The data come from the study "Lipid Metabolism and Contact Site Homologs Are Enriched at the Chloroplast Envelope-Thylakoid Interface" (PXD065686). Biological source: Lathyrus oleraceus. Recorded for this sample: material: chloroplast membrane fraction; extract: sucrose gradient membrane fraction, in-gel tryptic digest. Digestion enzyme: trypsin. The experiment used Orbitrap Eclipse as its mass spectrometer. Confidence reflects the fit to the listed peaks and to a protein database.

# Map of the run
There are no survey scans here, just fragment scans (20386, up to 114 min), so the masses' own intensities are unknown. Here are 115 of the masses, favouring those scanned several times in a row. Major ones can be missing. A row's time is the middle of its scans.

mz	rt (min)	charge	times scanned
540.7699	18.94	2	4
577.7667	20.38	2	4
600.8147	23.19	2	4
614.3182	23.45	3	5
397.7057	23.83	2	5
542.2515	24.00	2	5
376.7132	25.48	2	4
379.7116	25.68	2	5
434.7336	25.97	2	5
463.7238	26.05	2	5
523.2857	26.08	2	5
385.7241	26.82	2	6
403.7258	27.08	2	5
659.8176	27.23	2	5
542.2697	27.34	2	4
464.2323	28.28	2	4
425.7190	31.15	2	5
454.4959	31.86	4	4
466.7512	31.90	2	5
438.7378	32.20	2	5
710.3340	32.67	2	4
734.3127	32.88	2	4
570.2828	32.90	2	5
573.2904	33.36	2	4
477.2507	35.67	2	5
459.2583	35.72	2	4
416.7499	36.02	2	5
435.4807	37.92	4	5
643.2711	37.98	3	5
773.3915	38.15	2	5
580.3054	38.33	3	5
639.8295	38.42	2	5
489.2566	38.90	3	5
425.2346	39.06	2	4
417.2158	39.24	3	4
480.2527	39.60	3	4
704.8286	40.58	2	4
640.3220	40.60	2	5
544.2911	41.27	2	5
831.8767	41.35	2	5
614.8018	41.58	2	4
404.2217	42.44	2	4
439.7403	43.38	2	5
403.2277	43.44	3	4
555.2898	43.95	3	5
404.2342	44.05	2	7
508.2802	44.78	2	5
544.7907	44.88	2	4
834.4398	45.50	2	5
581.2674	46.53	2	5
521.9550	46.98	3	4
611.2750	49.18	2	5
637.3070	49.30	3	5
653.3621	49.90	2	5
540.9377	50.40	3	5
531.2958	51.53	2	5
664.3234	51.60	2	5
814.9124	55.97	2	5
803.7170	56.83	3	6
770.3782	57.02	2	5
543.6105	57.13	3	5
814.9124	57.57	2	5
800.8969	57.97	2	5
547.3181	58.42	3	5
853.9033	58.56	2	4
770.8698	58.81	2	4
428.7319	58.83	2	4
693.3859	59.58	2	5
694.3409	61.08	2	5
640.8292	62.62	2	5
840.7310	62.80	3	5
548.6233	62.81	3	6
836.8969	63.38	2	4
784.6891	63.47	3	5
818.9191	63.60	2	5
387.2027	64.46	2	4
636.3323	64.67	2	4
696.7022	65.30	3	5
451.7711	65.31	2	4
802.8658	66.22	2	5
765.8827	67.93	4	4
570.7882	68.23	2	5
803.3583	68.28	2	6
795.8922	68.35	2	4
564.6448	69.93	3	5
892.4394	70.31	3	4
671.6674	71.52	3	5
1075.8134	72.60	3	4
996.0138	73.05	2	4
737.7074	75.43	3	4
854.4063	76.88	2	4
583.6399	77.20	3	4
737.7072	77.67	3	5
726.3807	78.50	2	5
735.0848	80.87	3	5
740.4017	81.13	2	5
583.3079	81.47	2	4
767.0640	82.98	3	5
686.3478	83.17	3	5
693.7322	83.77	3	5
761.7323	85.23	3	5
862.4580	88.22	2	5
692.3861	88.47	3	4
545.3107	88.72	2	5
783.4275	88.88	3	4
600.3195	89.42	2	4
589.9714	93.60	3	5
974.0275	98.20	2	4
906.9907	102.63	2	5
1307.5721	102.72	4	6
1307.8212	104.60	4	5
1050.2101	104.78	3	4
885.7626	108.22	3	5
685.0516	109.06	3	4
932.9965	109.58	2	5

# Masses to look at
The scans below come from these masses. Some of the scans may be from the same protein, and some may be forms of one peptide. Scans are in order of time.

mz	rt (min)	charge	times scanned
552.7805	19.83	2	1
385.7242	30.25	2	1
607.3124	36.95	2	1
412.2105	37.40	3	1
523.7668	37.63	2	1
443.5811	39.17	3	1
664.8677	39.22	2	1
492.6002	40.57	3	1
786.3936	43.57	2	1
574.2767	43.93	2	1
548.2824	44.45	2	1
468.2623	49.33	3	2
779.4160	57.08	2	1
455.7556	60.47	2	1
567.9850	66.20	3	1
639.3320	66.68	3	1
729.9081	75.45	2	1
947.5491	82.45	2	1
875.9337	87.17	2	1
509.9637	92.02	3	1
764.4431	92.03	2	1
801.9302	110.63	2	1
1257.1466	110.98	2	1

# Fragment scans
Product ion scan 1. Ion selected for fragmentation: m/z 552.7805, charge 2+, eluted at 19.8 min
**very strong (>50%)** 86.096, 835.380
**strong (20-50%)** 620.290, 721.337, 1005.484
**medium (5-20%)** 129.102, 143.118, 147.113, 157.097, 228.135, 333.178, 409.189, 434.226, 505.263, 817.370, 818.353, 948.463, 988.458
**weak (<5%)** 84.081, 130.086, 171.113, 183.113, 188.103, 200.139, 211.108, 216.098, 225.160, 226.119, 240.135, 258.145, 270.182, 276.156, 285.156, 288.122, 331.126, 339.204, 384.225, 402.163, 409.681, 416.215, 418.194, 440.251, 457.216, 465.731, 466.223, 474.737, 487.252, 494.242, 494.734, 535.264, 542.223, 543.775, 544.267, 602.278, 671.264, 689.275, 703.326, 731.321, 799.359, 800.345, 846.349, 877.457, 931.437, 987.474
Marked peaks:
147.113  y1 +K
276.156  y2 +E
333.178  y3 +G
434.226  y4 +T
505.263  y5 +A
620.290  y6 +D
721.337  y7 +T
835.380  y8 +N
418.194  y8^2
948.463  y9 +I
474.737  y9^2
1005.484  y10 +G
157.097  b2 +VG
270.182  b3 +I
384.225  b4 +N
130.086  y1-NH3
258.145  y2-H2O
416.215  y4-H2O
487.252  y5-H2O
602.278  y6-H2O
703.326  y7-H2O
817.370  y8-H2O
818.353  y8-NH3
409.189  y8-H2O^2
409.681  y8-NH3^2
931.437  y9-NH3
465.731  y9-H2O^2
466.223  y9-NH3^2
987.474  y10-H2O
988.458  y10-NH3
494.242  y10-H2O^2
494.734  y10-NH3^2
129.102  a2
543.775  parent-H2O^2
544.267  parent-NH3^2
143.118  GI-CO internal
171.113  GI internal
188.103  NT-CO internal
200.139  IN-CO internal
216.098  NT internal
228.135  IN internal
285.156  GIN internal
288.122  TDA internal
331.126  NTD internal
402.163  NTDA internal
84.081  imm K-NH3
86.096  imm L/I
What it could be: {"VGINTDATGEK": "almost certain, 99%"}
From: DUF1279 domain-containing protein (KIW84_074367, A0A9D4VSM0)

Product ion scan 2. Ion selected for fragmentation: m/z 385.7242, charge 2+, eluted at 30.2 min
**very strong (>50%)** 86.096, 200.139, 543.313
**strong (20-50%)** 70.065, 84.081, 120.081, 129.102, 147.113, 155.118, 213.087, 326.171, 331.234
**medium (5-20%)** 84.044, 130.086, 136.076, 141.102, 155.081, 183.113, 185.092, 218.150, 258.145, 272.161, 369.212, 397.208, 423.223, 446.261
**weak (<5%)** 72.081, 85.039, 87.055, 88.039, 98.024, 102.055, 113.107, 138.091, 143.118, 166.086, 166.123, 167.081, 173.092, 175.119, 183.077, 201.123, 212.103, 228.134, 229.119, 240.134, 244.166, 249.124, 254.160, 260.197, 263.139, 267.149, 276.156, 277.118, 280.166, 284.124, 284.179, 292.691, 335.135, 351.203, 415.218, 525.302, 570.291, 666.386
Marked peaks:
147.113  y1 +K
218.150  y2 +A
331.234  y3 +L
446.261  y4 +D
543.313  y5 +P
272.161  y5^2
228.134  b2 +NI
129.102  y1-H2O
130.086  y1-NH3
201.123  y2-NH3
525.302  y5-H2O
87.055  a1
200.139  a2
185.092  PD-CO internal
213.087  PD internal
229.119  DL internal
326.171  IPD internal
397.208  PDLA internal
70.065  imm P
84.081  imm K-NH3
86.096  imm L/I
88.039  imm D
What it could be: {"NIPDLAK": "almost certain, 99%"}
From: AB hydrolase-1 domain-containing protein (KIW84_022624, A0A9D5BB88)

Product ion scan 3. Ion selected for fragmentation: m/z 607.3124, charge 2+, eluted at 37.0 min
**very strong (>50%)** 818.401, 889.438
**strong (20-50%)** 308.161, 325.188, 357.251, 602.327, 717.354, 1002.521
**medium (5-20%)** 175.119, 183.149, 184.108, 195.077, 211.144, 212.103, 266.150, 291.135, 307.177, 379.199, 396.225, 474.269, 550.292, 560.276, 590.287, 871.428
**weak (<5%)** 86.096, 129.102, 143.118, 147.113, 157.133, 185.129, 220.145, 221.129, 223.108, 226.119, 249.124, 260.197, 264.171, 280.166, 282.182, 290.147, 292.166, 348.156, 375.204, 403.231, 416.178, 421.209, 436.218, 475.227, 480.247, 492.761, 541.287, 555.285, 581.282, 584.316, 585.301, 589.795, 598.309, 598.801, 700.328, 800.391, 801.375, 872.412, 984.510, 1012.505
Marked peaks:
175.119  y1 +R
290.147  y2 +D
403.231  y3 +L
474.269  y4 +A
602.327  y5 +Q
717.354  y6 +D
818.401  y7 +T
889.438  y8 +A
1002.521  y9 +L
550.292  y10^2 +P
212.103  b2 +NP
325.188  b3 +L
396.225  b4 +A
584.316  y5-H2O
585.301  y5-NH3
700.328  y6-NH3
800.391  y7-H2O
801.375  y7-NH3
871.428  y8-H2O
872.412  y8-NH3
436.218  y8-H2O^2
984.510  y9-H2O
492.761  y9-H2O^2
541.287  y10-H2O^2
195.077  b2-NH3
307.177  b3-H2O
308.161  b3-NH3
379.199  b4-NH3
480.247  b5-NH3
184.108  a2
598.309  parent-H2O^2
598.801  parent-NH3^2
157.133  LA-CO internal
183.149  PL-CO internal
185.129  LA internal
211.144  PL internal
282.182  PLA internal
416.178  ATDQ internal
86.096  imm L/I
What it could be: {"NPLATDQALDR": "almost certain, 99%"}
From: Acyl-activating enzyme 16 (KIW84_071919, A0A9D4ZWQ7)

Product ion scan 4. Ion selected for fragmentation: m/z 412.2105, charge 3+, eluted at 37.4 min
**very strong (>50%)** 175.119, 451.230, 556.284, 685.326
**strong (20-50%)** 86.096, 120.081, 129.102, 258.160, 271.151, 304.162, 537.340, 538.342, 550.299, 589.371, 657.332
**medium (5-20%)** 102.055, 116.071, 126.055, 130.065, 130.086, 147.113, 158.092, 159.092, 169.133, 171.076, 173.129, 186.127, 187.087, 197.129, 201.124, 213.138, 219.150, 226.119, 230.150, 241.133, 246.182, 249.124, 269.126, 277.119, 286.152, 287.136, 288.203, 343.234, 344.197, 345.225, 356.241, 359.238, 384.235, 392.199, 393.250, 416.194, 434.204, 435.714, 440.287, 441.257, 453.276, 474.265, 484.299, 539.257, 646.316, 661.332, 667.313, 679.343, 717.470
Marked peaks:
175.119  y1 +R
304.162  y2 +E
451.230  y3 +F
226.119  y3^2
550.299  y4 +V
679.343  y5 +E
271.151  b2 +RN
384.235  b3 +L
441.257  b4 +G
556.284  b5 +D
685.326  b6 +E
158.092  y1-NH3
286.152  y2-H2O
287.136  y2-NH3
434.204  y3-NH3
661.332  y5-H2O
539.257  b5-NH3
667.313  b6-H2O
356.241  a3
657.332  a6
249.124  FE-CO internal
277.119  FE internal
86.096  imm L/I
102.055  imm E
120.081  imm F
What it could be: {"RNLGDEVFER": "almost certain, 99%"}
From: Protoporphyrinogen oxidase (KIW84_064321, A0A9D5A5Z7)

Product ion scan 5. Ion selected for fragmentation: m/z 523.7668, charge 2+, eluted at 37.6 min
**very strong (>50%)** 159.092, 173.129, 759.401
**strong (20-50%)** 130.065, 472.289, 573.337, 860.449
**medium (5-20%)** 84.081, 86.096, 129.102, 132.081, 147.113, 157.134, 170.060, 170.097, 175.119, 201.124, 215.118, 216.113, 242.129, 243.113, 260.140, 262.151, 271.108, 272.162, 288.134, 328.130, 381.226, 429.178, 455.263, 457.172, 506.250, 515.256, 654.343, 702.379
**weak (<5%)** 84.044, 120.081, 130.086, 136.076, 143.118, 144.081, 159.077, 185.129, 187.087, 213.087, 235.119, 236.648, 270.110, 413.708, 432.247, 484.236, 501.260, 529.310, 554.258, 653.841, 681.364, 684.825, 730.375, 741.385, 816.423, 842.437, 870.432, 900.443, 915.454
Marked peaks:
175.119  y1 +R
262.151  y2 +S
472.289  y4 +PL
236.648  y4^2
573.337  y5 +T
702.379  y6 +E
759.401  y7 +G
860.449  y8 +T
288.134  b2 +WT
455.263  y4-NH3
741.385  y7-H2O
842.437  y8-H2O
260.140  a2
515.256  parent-NH3^2
159.077  TG internal
173.129  LS-CO internal
201.124  LS internal
84.044  imm E-H2O
86.096  imm L/I
159.092  imm W
What it could be: {"WTGETPLSR": "almost certain, 99%"}
From: Methyltransferase domain-containing protein (KIW84_073689, A0A9D4VQQ2)

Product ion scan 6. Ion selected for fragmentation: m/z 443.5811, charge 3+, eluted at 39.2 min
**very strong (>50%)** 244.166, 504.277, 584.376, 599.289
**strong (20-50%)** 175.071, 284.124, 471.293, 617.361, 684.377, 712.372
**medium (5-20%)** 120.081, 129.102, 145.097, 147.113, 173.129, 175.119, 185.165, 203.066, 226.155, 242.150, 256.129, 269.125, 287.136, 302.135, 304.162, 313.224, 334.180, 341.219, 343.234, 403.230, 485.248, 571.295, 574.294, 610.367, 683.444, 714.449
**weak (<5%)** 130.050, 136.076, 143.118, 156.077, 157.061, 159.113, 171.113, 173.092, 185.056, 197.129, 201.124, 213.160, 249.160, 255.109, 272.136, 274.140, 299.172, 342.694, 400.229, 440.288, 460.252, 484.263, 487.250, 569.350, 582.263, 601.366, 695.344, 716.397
Marked peaks:
175.119  y1 +R
304.162  y2 +E
403.230  y3 +V
504.277  y4 +T
617.361  y5 +I
272.136  b2 +DR
485.248  b5 +VGG
599.289  b6 +N
712.372  b7 +I
287.136  y2-NH3
487.250  y4-NH3
255.109  b2-NH3
582.263  b6-NH3
695.344  b7-NH3
571.295  a6
684.377  a7
341.219  NII internal
What it could be: {"DRVGGNIITVER": "almost certain, 99%"}
From: Protoporphyrinogen oxidase (KIW84_064321, A0A9D5A5Z7)
Likely co-fragmented peptide: DSVIGAVPK, charge 2, m/z 443.26; its peaks: y1 147.113, b2 203.066, y2 244.166, b3 302.135, y3 343.234, y5 471.293, y6 584.376, y7 683.444

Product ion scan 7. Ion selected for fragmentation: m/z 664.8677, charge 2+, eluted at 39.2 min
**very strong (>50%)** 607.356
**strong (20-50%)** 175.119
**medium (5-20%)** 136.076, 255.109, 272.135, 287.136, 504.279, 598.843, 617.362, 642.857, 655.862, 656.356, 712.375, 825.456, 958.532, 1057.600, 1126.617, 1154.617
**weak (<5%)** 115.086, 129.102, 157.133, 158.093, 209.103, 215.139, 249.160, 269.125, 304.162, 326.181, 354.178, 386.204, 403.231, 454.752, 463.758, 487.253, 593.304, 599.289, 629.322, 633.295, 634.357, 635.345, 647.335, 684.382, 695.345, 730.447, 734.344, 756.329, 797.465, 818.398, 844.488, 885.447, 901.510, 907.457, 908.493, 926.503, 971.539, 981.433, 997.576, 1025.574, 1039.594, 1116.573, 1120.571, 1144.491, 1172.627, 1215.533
Same neutral mass as scan 6, at another charge and at about the same time. Shared peaks include scan 6's b2, b6, b7, y1, y2, y3, y4 and y5.
Marked peaks:
175.119  y1 +R
304.162  y2 +E
403.231  y3 +V
504.279  y4 +T
617.362  y5 +I
730.447  y6 +I
844.488  y7 +N
901.510  y8 +G
958.532  y9 +G
1057.600  y10 +V
607.356  y11^2 +R
272.135  b2 +DR
599.289  b6
712.375  b7 +I
825.456  b8 +I
926.503  b9 +T
463.758  b9^2
1025.574  b10 +V
1154.617  b11 +E
158.093  y1-NH3
287.136  y2-NH3
386.204  y3-NH3
487.253  y4-NH3
1039.594  y10-H2O
598.843  y11-NH3^2
255.109  b2-NH3
354.178  b3-NH3
695.345  b7-NH3
908.493  b9-H2O
454.752  b9-H2O^2
684.382  a7
797.465  a8
997.576  a10
1126.617  a11
655.862  parent-H2O^2
656.356  parent-NH3^2
215.139  IT internal
What it could be: {"DRVGGNIITVER": "almost certain, 99%"}
From: Protoporphyrinogen oxidase (KIW84_064321, A0A9D5A5Z7)

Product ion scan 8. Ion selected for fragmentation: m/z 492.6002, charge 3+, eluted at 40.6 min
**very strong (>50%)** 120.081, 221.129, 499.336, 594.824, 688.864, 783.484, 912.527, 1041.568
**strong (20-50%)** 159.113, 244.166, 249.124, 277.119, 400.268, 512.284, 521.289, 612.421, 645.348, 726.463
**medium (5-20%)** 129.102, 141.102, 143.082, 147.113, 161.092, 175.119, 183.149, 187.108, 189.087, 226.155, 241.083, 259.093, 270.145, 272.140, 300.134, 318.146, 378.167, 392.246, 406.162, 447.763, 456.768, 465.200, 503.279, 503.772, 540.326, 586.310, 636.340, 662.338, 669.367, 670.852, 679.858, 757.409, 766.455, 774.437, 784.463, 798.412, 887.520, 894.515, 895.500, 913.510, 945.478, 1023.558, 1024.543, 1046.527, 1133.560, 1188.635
Marked peaks:
147.113  y1 +K
244.166  y2 +P
400.268  y3 +R
499.336  y4 +V
612.421  y5 +L
726.463  y6 +N
783.484  y7 +G
392.246  y7^2
912.527  y8 +E
456.768  y8^2
1041.568  y9 +E
521.289  y9^2
1188.635  y10 +F
594.824  y10^2
645.348  y11^2 +T
688.864  y12^2 +S
187.108  b2 +VS
129.102  y1-H2O
226.155  y2-H2O
766.455  y7-NH3
894.515  y8-H2O
895.500  y8-NH3
447.763  y8-H2O^2
1023.558  y9-H2O
1024.543  y9-NH3
512.284  y9-H2O^2
586.310  y10-NH3^2
636.340  y11-H2O^2
679.858  y12-H2O^2
270.145  b3-H2O
159.113  a2
161.092  ST-CO internal
189.087  ST internal
221.129  TF-CO internal
241.083  EE-H2O internal
249.124  TF internal
259.093  EE internal
277.119  FE internal
378.167  TFE internal
406.162  FEE internal
465.200  STFE internal
120.081  imm F
What it could be: {"VSTFEEGNLVRPK": "almost certain, 99%"}
From: Methyltransferase domain-containing protein (KIW84_073689, A0A9D4VQQ2)

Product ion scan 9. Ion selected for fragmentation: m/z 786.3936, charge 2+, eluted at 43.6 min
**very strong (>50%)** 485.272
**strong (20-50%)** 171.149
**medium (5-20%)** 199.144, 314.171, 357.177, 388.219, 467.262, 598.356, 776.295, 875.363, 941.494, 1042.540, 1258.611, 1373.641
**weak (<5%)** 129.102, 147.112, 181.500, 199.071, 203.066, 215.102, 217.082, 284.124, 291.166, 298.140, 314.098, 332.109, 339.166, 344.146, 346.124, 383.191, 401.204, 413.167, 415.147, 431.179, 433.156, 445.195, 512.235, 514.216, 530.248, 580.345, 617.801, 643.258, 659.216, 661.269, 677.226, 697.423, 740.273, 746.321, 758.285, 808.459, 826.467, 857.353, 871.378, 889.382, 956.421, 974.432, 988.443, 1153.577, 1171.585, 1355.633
Marked peaks:
147.112  y1 +K
291.166  y3 +GS
388.219  y4 +P
485.272  y5 +P
598.356  y6 +L
697.423  y7 +V
826.467  y8 +E
941.494  y9 +D
1042.540  y10 +T
1171.585  y11 +E
1258.611  y12 +S
1373.641  y13 +D
199.144  b2 +VV
314.171  b3 +D
401.204  b4 +S
530.248  b5 +E
746.321  b7 +TD
875.363  b8 +E
974.432  b9 +V
129.102  y1-H2O
467.262  y5-H2O
580.345  y6-H2O
808.459  y8-H2O
1153.577  y11-H2O
1355.633  y13-H2O
383.191  b4-H2O
512.235  b5-H2O
857.353  b8-H2O
956.421  b9-H2O
171.149  a2
199.071  SE-H2O internal
203.066  DS internal
215.102  VD internal
217.082  SE internal
314.098  DSE-H2O internal
332.109  DSE internal
339.166  PPGS internal
344.146  DEV internal
346.124  ETD internal
431.179  VDSE internal
433.156  DSET internal
445.195  TDEV internal
What it could be: {"VVDSETDEVLPPGSK": "almost certain, 99%"}
From: Acyl-activating enzyme 16 (KIW84_071919, A0A9D4ZWQ7)

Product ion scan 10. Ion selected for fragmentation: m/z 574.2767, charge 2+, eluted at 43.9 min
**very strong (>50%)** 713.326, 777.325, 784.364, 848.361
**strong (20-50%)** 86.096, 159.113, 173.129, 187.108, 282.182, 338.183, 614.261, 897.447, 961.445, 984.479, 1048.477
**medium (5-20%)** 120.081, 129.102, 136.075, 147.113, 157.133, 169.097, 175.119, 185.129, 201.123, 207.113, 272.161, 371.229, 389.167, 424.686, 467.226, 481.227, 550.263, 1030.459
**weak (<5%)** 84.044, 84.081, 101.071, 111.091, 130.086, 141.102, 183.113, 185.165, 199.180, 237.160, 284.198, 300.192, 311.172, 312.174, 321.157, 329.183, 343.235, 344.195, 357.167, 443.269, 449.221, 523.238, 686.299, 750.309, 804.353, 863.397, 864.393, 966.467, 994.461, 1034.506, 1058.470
Marked peaks:
175.119  y1 +R
338.183  y2 +Y
467.226  y3 +E
614.261  y4 +M[+15.9949]
777.325  y5 +Y
389.167  y5^2
848.361  y6 +A
424.686  y6^2
961.445  y7 +L
481.227  y7^2
1048.477  y8 +S
187.108  b2 +VS
300.192  b3 +L
371.229  b4 +A
321.157  y2-NH3
550.263  y4-CH4SO
713.326  y5-CH4SO
357.167  y5-CH4SO^2
784.364  y6-CH4SO
897.447  y7-CH4SO
984.479  y8-CH4SO
1030.459  y8-H2O
169.097  b2-H2O
282.182  b3-H2O
159.113  a2
343.235  a4
157.133  LA-CO internal
173.129  SL-CO internal
183.113  SL-H2O internal
185.129  LA internal
201.123  SL internal
272.161  SLA internal
84.044  imm E-H2O
86.096  imm L/I
136.075  imm Y
What it could be: {"VSLAYM[+15.9949]EYR": "almost certain, 99%"}
From: Acyl-activating enzyme 16 (KIW84_071919, A0A9D4ZWQ7)

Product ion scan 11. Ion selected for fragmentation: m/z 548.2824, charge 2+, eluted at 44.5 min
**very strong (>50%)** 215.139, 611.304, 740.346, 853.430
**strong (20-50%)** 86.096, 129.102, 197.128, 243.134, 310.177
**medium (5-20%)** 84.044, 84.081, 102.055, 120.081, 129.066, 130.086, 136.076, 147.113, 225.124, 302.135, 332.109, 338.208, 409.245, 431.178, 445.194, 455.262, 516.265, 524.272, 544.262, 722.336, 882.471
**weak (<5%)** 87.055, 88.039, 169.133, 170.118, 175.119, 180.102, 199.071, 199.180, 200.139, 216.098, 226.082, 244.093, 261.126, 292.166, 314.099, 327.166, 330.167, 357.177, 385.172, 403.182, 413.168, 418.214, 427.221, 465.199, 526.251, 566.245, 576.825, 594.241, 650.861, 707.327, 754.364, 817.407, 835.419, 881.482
Marked peaks:
147.113  y1 +K
310.177  y2 +Y
409.245  y3 +V
524.272  y4 +D
611.304  y5 +S
740.346  y6 +E
853.430  y7 +L
427.221  y7^2
243.134  b2 +EI
129.102  y1-H2O
130.086  y1-NH3
292.166  y2-H2O
722.336  y6-H2O
835.419  y7-H2O
418.214  y7-H2O^2
225.124  b2-H2O
338.208  b3-H2O
102.055  a1
215.139  a2
302.135  SDV internal
314.099  ESD-H2O internal
330.167  LES internal
332.109  ESD internal
431.178  ESDV internal
445.194  LESD internal
465.199  SDVY internal
84.044  imm E-H2O
84.081  imm K-NH3
86.096  imm L/I
88.039  imm D
136.076  imm Y
What it could be: {"EILESDVYK": "almost certain, 99%"}
From: Methyltransferase domain-containing protein (KIW84_073689, A0A9D4VQQ2)

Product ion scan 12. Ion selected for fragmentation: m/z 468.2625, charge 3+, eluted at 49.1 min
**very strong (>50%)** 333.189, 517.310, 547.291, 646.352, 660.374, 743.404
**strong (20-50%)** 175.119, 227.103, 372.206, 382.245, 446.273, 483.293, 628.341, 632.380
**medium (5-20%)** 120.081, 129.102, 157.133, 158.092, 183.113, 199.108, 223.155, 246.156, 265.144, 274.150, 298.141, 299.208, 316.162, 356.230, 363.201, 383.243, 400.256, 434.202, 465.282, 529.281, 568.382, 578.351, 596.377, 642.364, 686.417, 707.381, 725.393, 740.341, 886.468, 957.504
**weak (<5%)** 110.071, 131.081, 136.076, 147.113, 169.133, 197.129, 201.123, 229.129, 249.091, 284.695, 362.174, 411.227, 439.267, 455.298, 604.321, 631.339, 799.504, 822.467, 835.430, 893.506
Marked peaks:
175.119  y1 +R
246.156  y2 +A
333.189  y3 +S
446.273  y4 +I
517.310  y5 +A
646.352  y6 +E
743.404  y7 +P
372.206  y7^2
299.208  b3 +KGL
400.256  b4 +T
547.291  b5 +M[+15.9949]
274.150  b5^2
660.374  b6 +L
886.468  b8 +PE
957.504  b9 +A
158.092  y1-NH3
229.129  y2-NH3
316.162  y3-NH3
628.341  y6-H2O
725.393  y7-H2O
363.201  y7-H2O^2
382.245  b4-H2O
483.293  b5-CH4SO
529.281  b5-H2O
265.144  b5-H2O^2
596.377  b6-CH4SO
642.364  b6-H2O
822.467  b8-CH4SO
893.506  b9-CH4SO
632.380  a6
183.113  IS-H2O internal
199.108  PE-CO internal
201.123  IS internal
227.103  PE internal
249.091  TM[+15.9949] internal
298.141  PEA internal
362.174  LTM[+15.9949] internal
411.227  LPEA internal
What it could be: {"KGLTM[+15.9949]LPEAISAR": "almost certain, 99%"}
From: Protoporphyrinogen oxidase (KIW84_064321, A0A9D5A5Z7)

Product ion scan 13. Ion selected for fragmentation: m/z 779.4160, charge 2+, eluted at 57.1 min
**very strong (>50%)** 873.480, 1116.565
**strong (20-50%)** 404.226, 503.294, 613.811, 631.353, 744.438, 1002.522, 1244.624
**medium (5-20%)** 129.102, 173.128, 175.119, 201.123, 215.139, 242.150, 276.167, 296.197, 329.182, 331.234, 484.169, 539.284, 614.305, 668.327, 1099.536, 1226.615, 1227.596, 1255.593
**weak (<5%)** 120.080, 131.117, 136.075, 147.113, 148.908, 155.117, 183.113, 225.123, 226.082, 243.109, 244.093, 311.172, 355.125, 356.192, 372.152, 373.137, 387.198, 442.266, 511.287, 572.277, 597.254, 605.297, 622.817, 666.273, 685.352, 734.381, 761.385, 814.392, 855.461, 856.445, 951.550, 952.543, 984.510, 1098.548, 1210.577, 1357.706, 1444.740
Marked peaks:
175.119  y1 +R
276.167  y2 +T
404.226  y3 +Q
503.294  y4 +V
631.353  y5 +Q
744.438  y6 +L
873.480  y7 +E
1002.522  y8 +E
1116.565  y9 +N
1244.624  y10 +Q
622.817  y10^2
1357.706  y11 +I
1444.740  y12 +S
201.123  b2 +LS
442.266  b4 +IQ
685.352  b6 +NE
814.392  b7 +E
387.198  y3-NH3
855.461  y7-H2O
856.445  y7-NH3
984.510  y8-H2O
1098.548  y9-H2O
1099.536  y9-NH3
1226.615  y10-H2O
1227.596  y10-NH3
613.811  y10-H2O^2
614.305  y10-NH3^2
183.113  b2-H2O
296.197  b3-H2O
539.284  b5-NH3
668.327  b6-NH3
173.128  a2
226.082  NE-H2O internal
242.150  IQ internal
243.109  QN internal
244.093  NE internal
311.172  SIQ-H2O internal
329.182  SIQ internal
355.125  NEE-H2O internal
356.192  IQN internal
372.152  QNE internal
373.137  NEE internal
What it could be: {"LSIQNEELQVQTR": "almost certain, 99%"}
From: AB hydrolase-1 domain-containing protein (KIW84_022624, A0A9D5BB88)

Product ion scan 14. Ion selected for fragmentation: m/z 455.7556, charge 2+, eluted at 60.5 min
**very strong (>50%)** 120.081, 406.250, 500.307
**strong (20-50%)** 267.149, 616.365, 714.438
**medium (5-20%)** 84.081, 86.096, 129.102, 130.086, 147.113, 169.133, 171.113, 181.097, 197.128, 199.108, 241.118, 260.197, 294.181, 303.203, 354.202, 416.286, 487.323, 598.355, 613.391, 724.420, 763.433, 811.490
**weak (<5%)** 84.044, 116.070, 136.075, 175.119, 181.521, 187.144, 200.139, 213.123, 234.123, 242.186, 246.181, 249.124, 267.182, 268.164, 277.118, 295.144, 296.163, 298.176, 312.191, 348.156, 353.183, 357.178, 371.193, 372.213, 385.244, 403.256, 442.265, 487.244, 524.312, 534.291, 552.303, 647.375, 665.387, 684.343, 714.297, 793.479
Marked peaks:
147.113  y1 +K
246.181  y2 +V
303.203  y3 +G
416.286  y4 +I
487.323  y5 +A
616.365  y6 +E
763.433  y7 +F
295.144  b2 +FF
129.102  y1-H2O
130.086  y1-NH3
598.355  y6-H2O
267.149  a2
348.156  FEA internal
371.193  EAIG internal
84.044  imm E-H2O
84.081  imm K-NH3
86.096  imm L/I
120.081  imm F
What it could be: {"FFEAIGVK": "almost certain, 99%"}
From: Acyl-activating enzyme 16 (KIW84_071919, A0A9D4ZWQ7)

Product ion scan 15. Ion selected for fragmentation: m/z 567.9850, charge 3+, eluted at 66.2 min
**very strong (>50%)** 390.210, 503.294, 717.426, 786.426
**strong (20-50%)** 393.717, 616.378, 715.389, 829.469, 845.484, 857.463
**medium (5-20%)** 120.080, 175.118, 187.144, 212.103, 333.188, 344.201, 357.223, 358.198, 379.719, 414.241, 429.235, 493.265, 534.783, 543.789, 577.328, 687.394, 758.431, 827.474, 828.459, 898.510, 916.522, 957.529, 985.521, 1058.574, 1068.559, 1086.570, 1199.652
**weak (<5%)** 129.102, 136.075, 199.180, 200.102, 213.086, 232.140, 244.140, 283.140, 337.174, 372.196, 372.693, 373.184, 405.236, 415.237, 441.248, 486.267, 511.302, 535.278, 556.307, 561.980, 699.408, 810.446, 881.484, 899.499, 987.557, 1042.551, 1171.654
Marked peaks:
175.118  y1 +R
232.140  y2 +G
333.188  y3 +T
390.210  y4 +G
503.294  y5 +I
616.378  y6 +I
717.426  y7 +T
845.484  y8 +Q
916.522  y9 +A
987.557  y10 +A
244.140  b2 +SR
357.223  b3 +L
511.302  b5 +PG
715.389  b7 +GF
358.198  b7^2
786.426  b8 +A
393.717  b8^2
857.463  b9 +A
429.235  b9^2
985.521  b10 +Q
493.265  b10^2
1086.570  b11 +T
543.789  b11^2
1199.652  b12 +I
372.196  y4-H2O
373.184  y4-NH3
486.267  y5-NH3
827.474  y8-H2O
828.459  y8-NH3
414.241  y8-H2O^2
898.510  y9-H2O
899.499  y9-NH3
1068.559  b11-H2O
534.783  b11-H2O^2
535.278  b11-NH3^2
687.394  a7
758.431  a8
829.469  a9
957.529  a10
1058.574  a11
1171.654  a12
561.980  parent-H2O^3
200.102  AQ internal
212.103  PGG internal
120.080  imm F
What it could be: {"SRLPGGFAAQTIIGTGR": "almost certain, 99%"}
From: Small ribosomal subunit protein uS9c (KIW84_060255, A0A9D4W0X8)

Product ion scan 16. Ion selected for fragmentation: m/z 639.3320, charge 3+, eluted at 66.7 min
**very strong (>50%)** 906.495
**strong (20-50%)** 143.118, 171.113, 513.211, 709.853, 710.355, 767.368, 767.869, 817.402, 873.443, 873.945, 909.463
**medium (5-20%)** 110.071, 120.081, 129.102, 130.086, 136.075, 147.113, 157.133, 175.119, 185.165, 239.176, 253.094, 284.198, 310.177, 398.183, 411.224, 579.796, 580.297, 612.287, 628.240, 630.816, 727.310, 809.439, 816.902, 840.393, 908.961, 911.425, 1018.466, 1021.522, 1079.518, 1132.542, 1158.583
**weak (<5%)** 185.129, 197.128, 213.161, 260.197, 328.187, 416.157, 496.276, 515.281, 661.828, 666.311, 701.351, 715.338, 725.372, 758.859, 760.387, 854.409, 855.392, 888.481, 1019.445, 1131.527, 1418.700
Marked peaks:
147.113  y1 +K
310.177  y2 +Y
411.224  y3 +T
809.439  y7
906.495  y8 +P
1021.522  y9 +D
1158.583  y10 +H
579.796  y10^2
1418.700  y12 +PY
709.853  y12^2
767.368  y13^2 +D
816.902  y14^2 +V
873.443  y15^2 +L
908.961  y16^2 +A
171.113  b2 +VA
284.198  b3 +L
129.102  y1-H2O
130.086  y1-NH3
888.481  y8-H2O
758.859  y13-NH3^2
143.118  a2
157.133  AL-CO internal
185.129  AL internal
185.165  LV-CO internal
213.161  LV internal
253.094  HD internal
328.187  LVD internal
398.183  PYH internal
416.157  YHD internal
496.276  PPSTI internal
513.211  DPYH internal
110.071  imm H
136.075  imm Y
580.297  y10^2+i
710.355  y12^2+i
767.869  y13^2+i
873.945  y15^2+i
909.463  y16^2+i
What it could be: {"VALVDPYHDPPSTITYK": "almost certain, 99%"}
From: Acyl-activating enzyme 16 (KIW84_071919, A0A9D4ZWQ7)

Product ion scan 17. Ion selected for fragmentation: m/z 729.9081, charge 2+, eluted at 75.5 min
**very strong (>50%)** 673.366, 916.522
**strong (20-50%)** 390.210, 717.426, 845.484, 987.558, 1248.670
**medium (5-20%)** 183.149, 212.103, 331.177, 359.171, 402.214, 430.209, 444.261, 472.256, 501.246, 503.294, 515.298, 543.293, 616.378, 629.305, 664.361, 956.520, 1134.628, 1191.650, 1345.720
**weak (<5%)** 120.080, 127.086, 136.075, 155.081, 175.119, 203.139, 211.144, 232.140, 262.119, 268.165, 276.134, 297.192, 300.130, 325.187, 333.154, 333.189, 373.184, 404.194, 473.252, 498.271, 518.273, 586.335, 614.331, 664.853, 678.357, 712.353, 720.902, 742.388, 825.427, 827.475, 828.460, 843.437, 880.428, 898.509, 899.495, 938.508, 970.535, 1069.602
Compared with scan 15, this peptide measures about 243.13 Da lighter. Recurring here: scan 15's y3, y4, y5, y6, y7, y8, y9 and y10. Moved by the same mass: that scan's b5 to 268.165 (b3 here), b7 to 472.256 (b5 here), b8 to 543.293 (b6 here), b9 to 614.331 (b7 here), b10 to 742.388 (b8 here).
Marked peaks:
175.119  y1 +R
232.140  y2 +G
333.189  y3 +T
390.210  y4 +G
503.294  y5 +I
616.378  y6 +I
717.426  y7 +T
845.484  y8 +Q
916.522  y9 +A
987.558  y10 +A
1134.628  y11 +F
1191.650  y12 +G
1248.670  y13 +G
1345.720  y14 +P
673.366  y14^2
211.144  b2 +LP
268.165  b3 +G
325.187  b4 +G
472.256  b5 +F
543.293  b6 +A
614.331  b7 +A
742.388  b8 +Q
843.437  b9 +T
956.520  b10 +I
1069.602  b11 +I
373.184  y4-NH3
827.475  y8-H2O
828.460  y8-NH3
898.509  y9-H2O
899.495  y9-NH3
970.535  y10-NH3
664.361  y14-H2O^2
664.853  y14-NH3^2
825.427  b9-H2O
938.508  b10-H2O
183.149  a2
297.192  a4
444.261  a5
515.298  a6
586.335  a7
720.902  parent-H2O^2
127.086  PG-CO internal
155.081  PG internal
212.103  PGG internal
262.119  GGF internal
276.134  GFA internal
333.154  GGFA internal
359.171  PGGF internal
430.209  PGGFA internal
501.246  PGGFAA internal
120.080  imm F
What it could be: {"LPGGFAAQTIIGTGR": "almost certain, 99%"}
From: Small ribosomal subunit protein uS9c (KIW84_060255, A0A9D4W0X8)

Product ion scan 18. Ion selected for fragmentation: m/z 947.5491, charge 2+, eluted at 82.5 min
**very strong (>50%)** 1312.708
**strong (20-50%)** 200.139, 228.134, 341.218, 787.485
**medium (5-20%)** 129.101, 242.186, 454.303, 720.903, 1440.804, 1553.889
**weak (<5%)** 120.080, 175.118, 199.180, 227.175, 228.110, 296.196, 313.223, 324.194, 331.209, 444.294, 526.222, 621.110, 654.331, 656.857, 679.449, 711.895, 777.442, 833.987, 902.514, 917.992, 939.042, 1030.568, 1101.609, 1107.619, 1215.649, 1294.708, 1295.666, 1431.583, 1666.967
Marked peaks:
175.118  y1 +R
331.209  y3 +GV
444.294  y4 +L
787.485  y7 +PFV
902.514  y8 +D
1030.568  y9 +Q
1101.609  y10 +A
1215.649  y11 +N
1312.708  y12 +P
656.857  y12^2
1440.804  y13 +K
720.903  y13^2
1553.889  y14 +L
777.442  y14^2
1666.967  y15 +L
833.987  y15^2
228.134  b2 +NI
341.218  b3 +L
454.303  b4 +L
679.449  b6 +KP
1107.619  b10
1295.666  y12-NH3
711.895  y13-H2O^2
324.194  b3-NH3
200.139  a2
313.223  a3
939.042  parent-NH3^2
199.180  IL-CO internal
227.175  IL internal
242.186  LK internal
120.080  imm F
What it could be: {"NILLKPNAQDPFVLGVR": "almost certain, 99%"}
From: Protoporphyrinogen oxidase (KIW84_064321, A0A9D5A5Z7)

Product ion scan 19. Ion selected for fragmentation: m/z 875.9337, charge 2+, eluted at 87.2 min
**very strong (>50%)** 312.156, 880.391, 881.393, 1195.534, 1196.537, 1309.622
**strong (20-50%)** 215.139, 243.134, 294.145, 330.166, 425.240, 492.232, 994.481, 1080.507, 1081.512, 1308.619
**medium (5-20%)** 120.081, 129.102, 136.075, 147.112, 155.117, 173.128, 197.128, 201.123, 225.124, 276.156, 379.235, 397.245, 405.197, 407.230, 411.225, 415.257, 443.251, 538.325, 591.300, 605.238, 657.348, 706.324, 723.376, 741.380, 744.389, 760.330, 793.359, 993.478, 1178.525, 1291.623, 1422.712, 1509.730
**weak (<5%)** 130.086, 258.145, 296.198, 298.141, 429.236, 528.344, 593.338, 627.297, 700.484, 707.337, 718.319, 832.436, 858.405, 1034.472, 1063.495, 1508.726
Marked peaks:
147.112  y1 +K
276.156  y2 +E
405.197  y3 +E
492.232  y4 +S
591.300  y5 +V
706.324  y6 +D
793.359  y7 +S
880.391  y8 +S
993.478  y9 +I
1080.507  y10 +S
1195.534  y11 +D
1308.619  y12 +I
1508.726  y14 +SI
243.134  b2 +EL
330.166  b3 +S
443.251  b4 +I
129.102  y1-H2O
130.086  y1-NH3
258.145  y2-H2O
225.124  b2-H2O
312.156  b3-H2O
425.240  b4-H2O
538.325  b5-H2O
215.139  a2
415.257  a4
173.128  LS-CO internal
201.123  LS internal
429.236  SIID internal
881.393  y8+i
994.481  y9+i
1081.512  y10+i
What it could be: {"ELSIIDSISSDVSEEK": "almost certain, 99%"}
From: Acyl-activating enzyme 16 (KIW84_071919, A0A9D4ZWQ7)

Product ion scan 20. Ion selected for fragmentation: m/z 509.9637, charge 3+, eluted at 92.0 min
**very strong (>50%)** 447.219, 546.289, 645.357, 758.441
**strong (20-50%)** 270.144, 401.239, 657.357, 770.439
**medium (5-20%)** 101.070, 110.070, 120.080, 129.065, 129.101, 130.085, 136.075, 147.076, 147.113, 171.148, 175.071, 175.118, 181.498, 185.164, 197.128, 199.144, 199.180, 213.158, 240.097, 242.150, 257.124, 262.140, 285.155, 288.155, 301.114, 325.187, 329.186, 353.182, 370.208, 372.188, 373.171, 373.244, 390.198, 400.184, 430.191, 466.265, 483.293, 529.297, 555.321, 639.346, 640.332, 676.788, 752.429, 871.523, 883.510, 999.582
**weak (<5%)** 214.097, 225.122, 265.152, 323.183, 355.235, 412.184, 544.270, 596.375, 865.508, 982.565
Marked peaks:
147.113  y1 +K
262.140  y2 +D
390.198  y3 +Q
447.219  y4 +G
546.289  y5 +V
645.357  y6 +V
323.183  y6^2
758.441  y7 +L
871.523  y8 +I
999.582  y9 +Q
175.071  b2 +SS
288.155  b3 +I
401.239  b4 +I
529.297  b5 +Q
657.357  b6 +Q
770.439  b7 +I
129.101  y1-H2O
130.085  y1-NH3
372.188  y3-H2O
373.171  y3-NH3
430.191  y4-NH3
555.321  y10-H2O^2
270.144  b3-H2O
639.346  b6-H2O
640.332  b6-NH3
752.429  b7-H2O
865.508  b8-H2O
147.076  a2
373.244  a4
171.148  VV-CO internal
185.164  LV-CO internal
199.144  VV internal
213.158  LV internal
242.150  IQ internal
257.124  QQ internal
285.155  VGQ internal
301.114  GQD internal
355.235  IIQ internal
370.208  IQQ internal
400.184  VGQD internal
483.293  IIQQ internal
101.070  imm Q
What it could be: {"SSIIQQILVVGQDK": "almost certain, 99%"}
From: Acyl-activating enzyme 16 (KIW84_071919, A0A9D4ZWQ7)

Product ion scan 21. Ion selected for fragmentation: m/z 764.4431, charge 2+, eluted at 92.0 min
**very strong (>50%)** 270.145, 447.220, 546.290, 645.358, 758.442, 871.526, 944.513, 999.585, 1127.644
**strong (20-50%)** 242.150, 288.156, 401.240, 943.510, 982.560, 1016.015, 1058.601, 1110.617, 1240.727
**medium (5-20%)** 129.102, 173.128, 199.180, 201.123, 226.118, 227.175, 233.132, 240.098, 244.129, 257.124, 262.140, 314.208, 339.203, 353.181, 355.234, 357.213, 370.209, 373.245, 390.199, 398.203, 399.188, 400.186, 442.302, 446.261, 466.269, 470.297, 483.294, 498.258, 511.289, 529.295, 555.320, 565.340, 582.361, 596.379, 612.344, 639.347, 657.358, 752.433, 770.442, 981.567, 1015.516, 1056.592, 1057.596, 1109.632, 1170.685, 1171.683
Same neutral mass as scan 20, at another charge and at about the same time. Recurring here: that scan's y2, y3, y4, y5, y6, y7, y8 and y9.
Marked peaks:
262.140  y2 +DK
390.199  y3 +Q
447.220  y4 +G
546.290  y5 +V
645.358  y6 +V
758.442  y7 +L
871.526  y8 +I
999.585  y9 +Q
1127.644  y10 +Q
1240.727  y11 +I
288.156  b3 +SSI
401.240  b4 +I
529.295  b5 +Q
657.358  b6 +Q
770.442  b7 +I
129.102  y1-H2O
244.129  y2-H2O
981.567  y9-H2O
982.560  y9-NH3
1109.632  y10-H2O
1110.617  y10-NH3
555.320  y10-H2O^2
270.145  b3-H2O
511.289  b5-H2O
639.347  b6-H2O
752.433  b7-H2O
373.245  a4
173.128  SI-CO internal
199.180  II-CO internal
201.123  SI internal
227.175  II internal
242.150  IQ internal
257.124  QQ internal
314.208  SII internal
355.234  IIQ internal
370.209  IQQ internal
400.186  VGQD internal
483.294  IIQQ internal
What it could be: {"SSIIQQILVVGQDK": "almost certain, 99%"}
From: Acyl-activating enzyme 16 (KIW84_071919, A0A9D4ZWQ7)
Likely co-fragmented peptide: GVSLLLPSDVVIADK, charge 2, m/z 763.45; its peaks: b4 357.213, y4 446.261, b5 470.297, y9 943.510, y10 1056.592

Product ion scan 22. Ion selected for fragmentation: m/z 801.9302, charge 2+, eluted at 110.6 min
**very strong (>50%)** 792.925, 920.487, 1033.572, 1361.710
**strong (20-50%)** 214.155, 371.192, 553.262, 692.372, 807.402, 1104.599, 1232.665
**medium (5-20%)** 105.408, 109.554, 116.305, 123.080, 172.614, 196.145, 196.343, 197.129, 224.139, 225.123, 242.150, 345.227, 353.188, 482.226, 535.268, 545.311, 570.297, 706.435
Marked peaks:
345.227  y3 +GLR
545.311  y5 +AE
692.372  y6 +F
807.402  y7 +D
920.487  y8 +L
1033.572  y9 +I
1104.599  y10 +A
1232.665  y11 +Q
1361.710  y12 +E
242.150  b2 +QL
371.192  b3 +E
570.297  b5 +QA
224.139  b2-H2O
225.123  b2-NH3
353.188  b3-H2O
482.226  b4-NH3
553.262  b5-NH3
214.155  a2
792.925  parent-H2O^2
What it could be: {"QLEQAILDFAEGLR": "almost certain, 99%"}
From: Acyl-activating enzyme 16 (KIW84_071919, A0A9D4ZWQ7)

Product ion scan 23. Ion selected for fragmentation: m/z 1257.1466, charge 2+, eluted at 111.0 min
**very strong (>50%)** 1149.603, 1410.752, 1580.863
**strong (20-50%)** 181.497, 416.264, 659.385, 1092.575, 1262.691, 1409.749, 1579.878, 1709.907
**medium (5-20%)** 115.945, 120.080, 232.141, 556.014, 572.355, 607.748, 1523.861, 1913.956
Marked peaks:
232.141  y2 +GR
416.264  y4 +AL
572.355  y6 +GV
659.385  y7 +S
1092.575  y11
1149.603  y12 +G
1262.691  y13 +L
1409.749  y14 +F
1579.878  y16 +GL
120.080  imm F
1410.752  y14+i
What it could be: {"ASLNNTGFEGLFLGGNYVSGVALGR": "highly likely, 90%"}
From: Protoporphyrinogen oxidase (KIW84_064321, A0A9D5A5Z7)

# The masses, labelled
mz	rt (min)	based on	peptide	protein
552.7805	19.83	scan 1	VGINTDATGEK	DUF1279 domain-containing protein (A0A9D4VSM0)
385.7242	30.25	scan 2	NIPDLAK	AB hydrolase-1 domain-containing protein (A0A9D5BB88)
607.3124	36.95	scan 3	NPLATDQALDR	Acyl-activating enzyme 16 (A0A9D4ZWQ7)
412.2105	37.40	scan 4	RNLGDEVFER	Protoporphyrinogen oxidase (A0A9D5A5Z7)
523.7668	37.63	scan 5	WTGETPLSR	Methyltransferase domain-containing protein (A0A9D4VQQ2)
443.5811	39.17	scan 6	DRVGGNIITVER	Protoporphyrinogen oxidase (A0A9D5A5Z7)
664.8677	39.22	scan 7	DRVGGNIITVER	Protoporphyrinogen oxidase (A0A9D5A5Z7)
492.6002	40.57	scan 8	VSTFEEGNLVRPK	Methyltransferase domain-containing protein (A0A9D4VQQ2)
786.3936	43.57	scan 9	VVDSETDEVLPPGSK	Acyl-activating enzyme 16 (A0A9D4ZWQ7)
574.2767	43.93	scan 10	VSLAYM[+15.9949]EYR	Acyl-activating enzyme 16 (A0A9D4ZWQ7)
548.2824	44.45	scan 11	EILESDVYK	Methyltransferase domain-containing protein (A0A9D4VQQ2)
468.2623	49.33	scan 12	KGLTM[+15.9949]LPEAISAR	Protoporphyrinogen oxidase (A0A9D5A5Z7)
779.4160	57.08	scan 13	LSIQNEELQVQTR	AB hydrolase-1 domain-containing protein (A0A9D5BB88)
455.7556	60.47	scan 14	FFEAIGVK	Acyl-activating enzyme 16 (A0A9D4ZWQ7)
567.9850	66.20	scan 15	SRLPGGFAAQTIIGTGR	Small ribosomal subunit protein uS9c (A0A9D4W0X8)
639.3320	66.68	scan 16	VALVDPYHDPPSTITYK	Acyl-activating enzyme 16 (A0A9D4ZWQ7)
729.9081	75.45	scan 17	LPGGFAAQTIIGTGR	Small ribosomal subunit protein uS9c (A0A9D4W0X8)
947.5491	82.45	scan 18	NILLKPNAQDPFVLGVR	Protoporphyrinogen oxidase (A0A9D5A5Z7)
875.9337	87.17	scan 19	ELSIIDSISSDVSEEK	Acyl-activating enzyme 16 (A0A9D4ZWQ7)
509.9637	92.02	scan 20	SSIIQQILVVGQDK	Acyl-activating enzyme 16 (A0A9D4ZWQ7)
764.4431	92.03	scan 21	SSIIQQILVVGQDK	Acyl-activating enzyme 16 (A0A9D4ZWQ7)
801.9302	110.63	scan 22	QLEQAILDFAEGLR	Acyl-activating enzyme 16 (A0A9D4ZWQ7)
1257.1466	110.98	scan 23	ASLNNTGFEGLFLGGNYVSGVALGR	Protoporphyrinogen oxidase (A0A9D5A5Z7)

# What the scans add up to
- Scans 2 and 13: 2 peptides of AB hydrolase-1 domain-containing protein (KIW84_022624, A0A9D5BB88). These scans cover residues 46-58 and 95-101 of its 352 residues.
- Scans 3, 9, 10, 14, 16, 19, 20, 21 and 22: 8 peptides of Acyl-activating enzyme 16 (KIW84_071919, A0A9D4ZWQ7). These scans cover residues 82-112, 375-383, 456-463, 501-515, 532-542, 600-613 and 633-648 of its 709 residues.
- Scans 4, 6, 7, 12, 18 and 23: 5 peptides of Protoporphyrinogen oxidase (KIW84_064321, A0A9D5A5Z7). These scans cover residues 101-112, 208-217, 289-301, 461-477 and 499-523 of its 550 residues.
- Scans 5, 8 and 11: 3 peptides of Methyltransferase domain-containing protein (KIW84_073689, A0A9D4VQQ2). These scans cover residues 48-69 and 109-117 of its 371 residues.
- Scans 15 and 17: 2 peptides of Small ribosomal subunit protein uS9c (KIW84_060255, A0A9D4W0X8). These scans cover residues 69-85 of its 205 residues.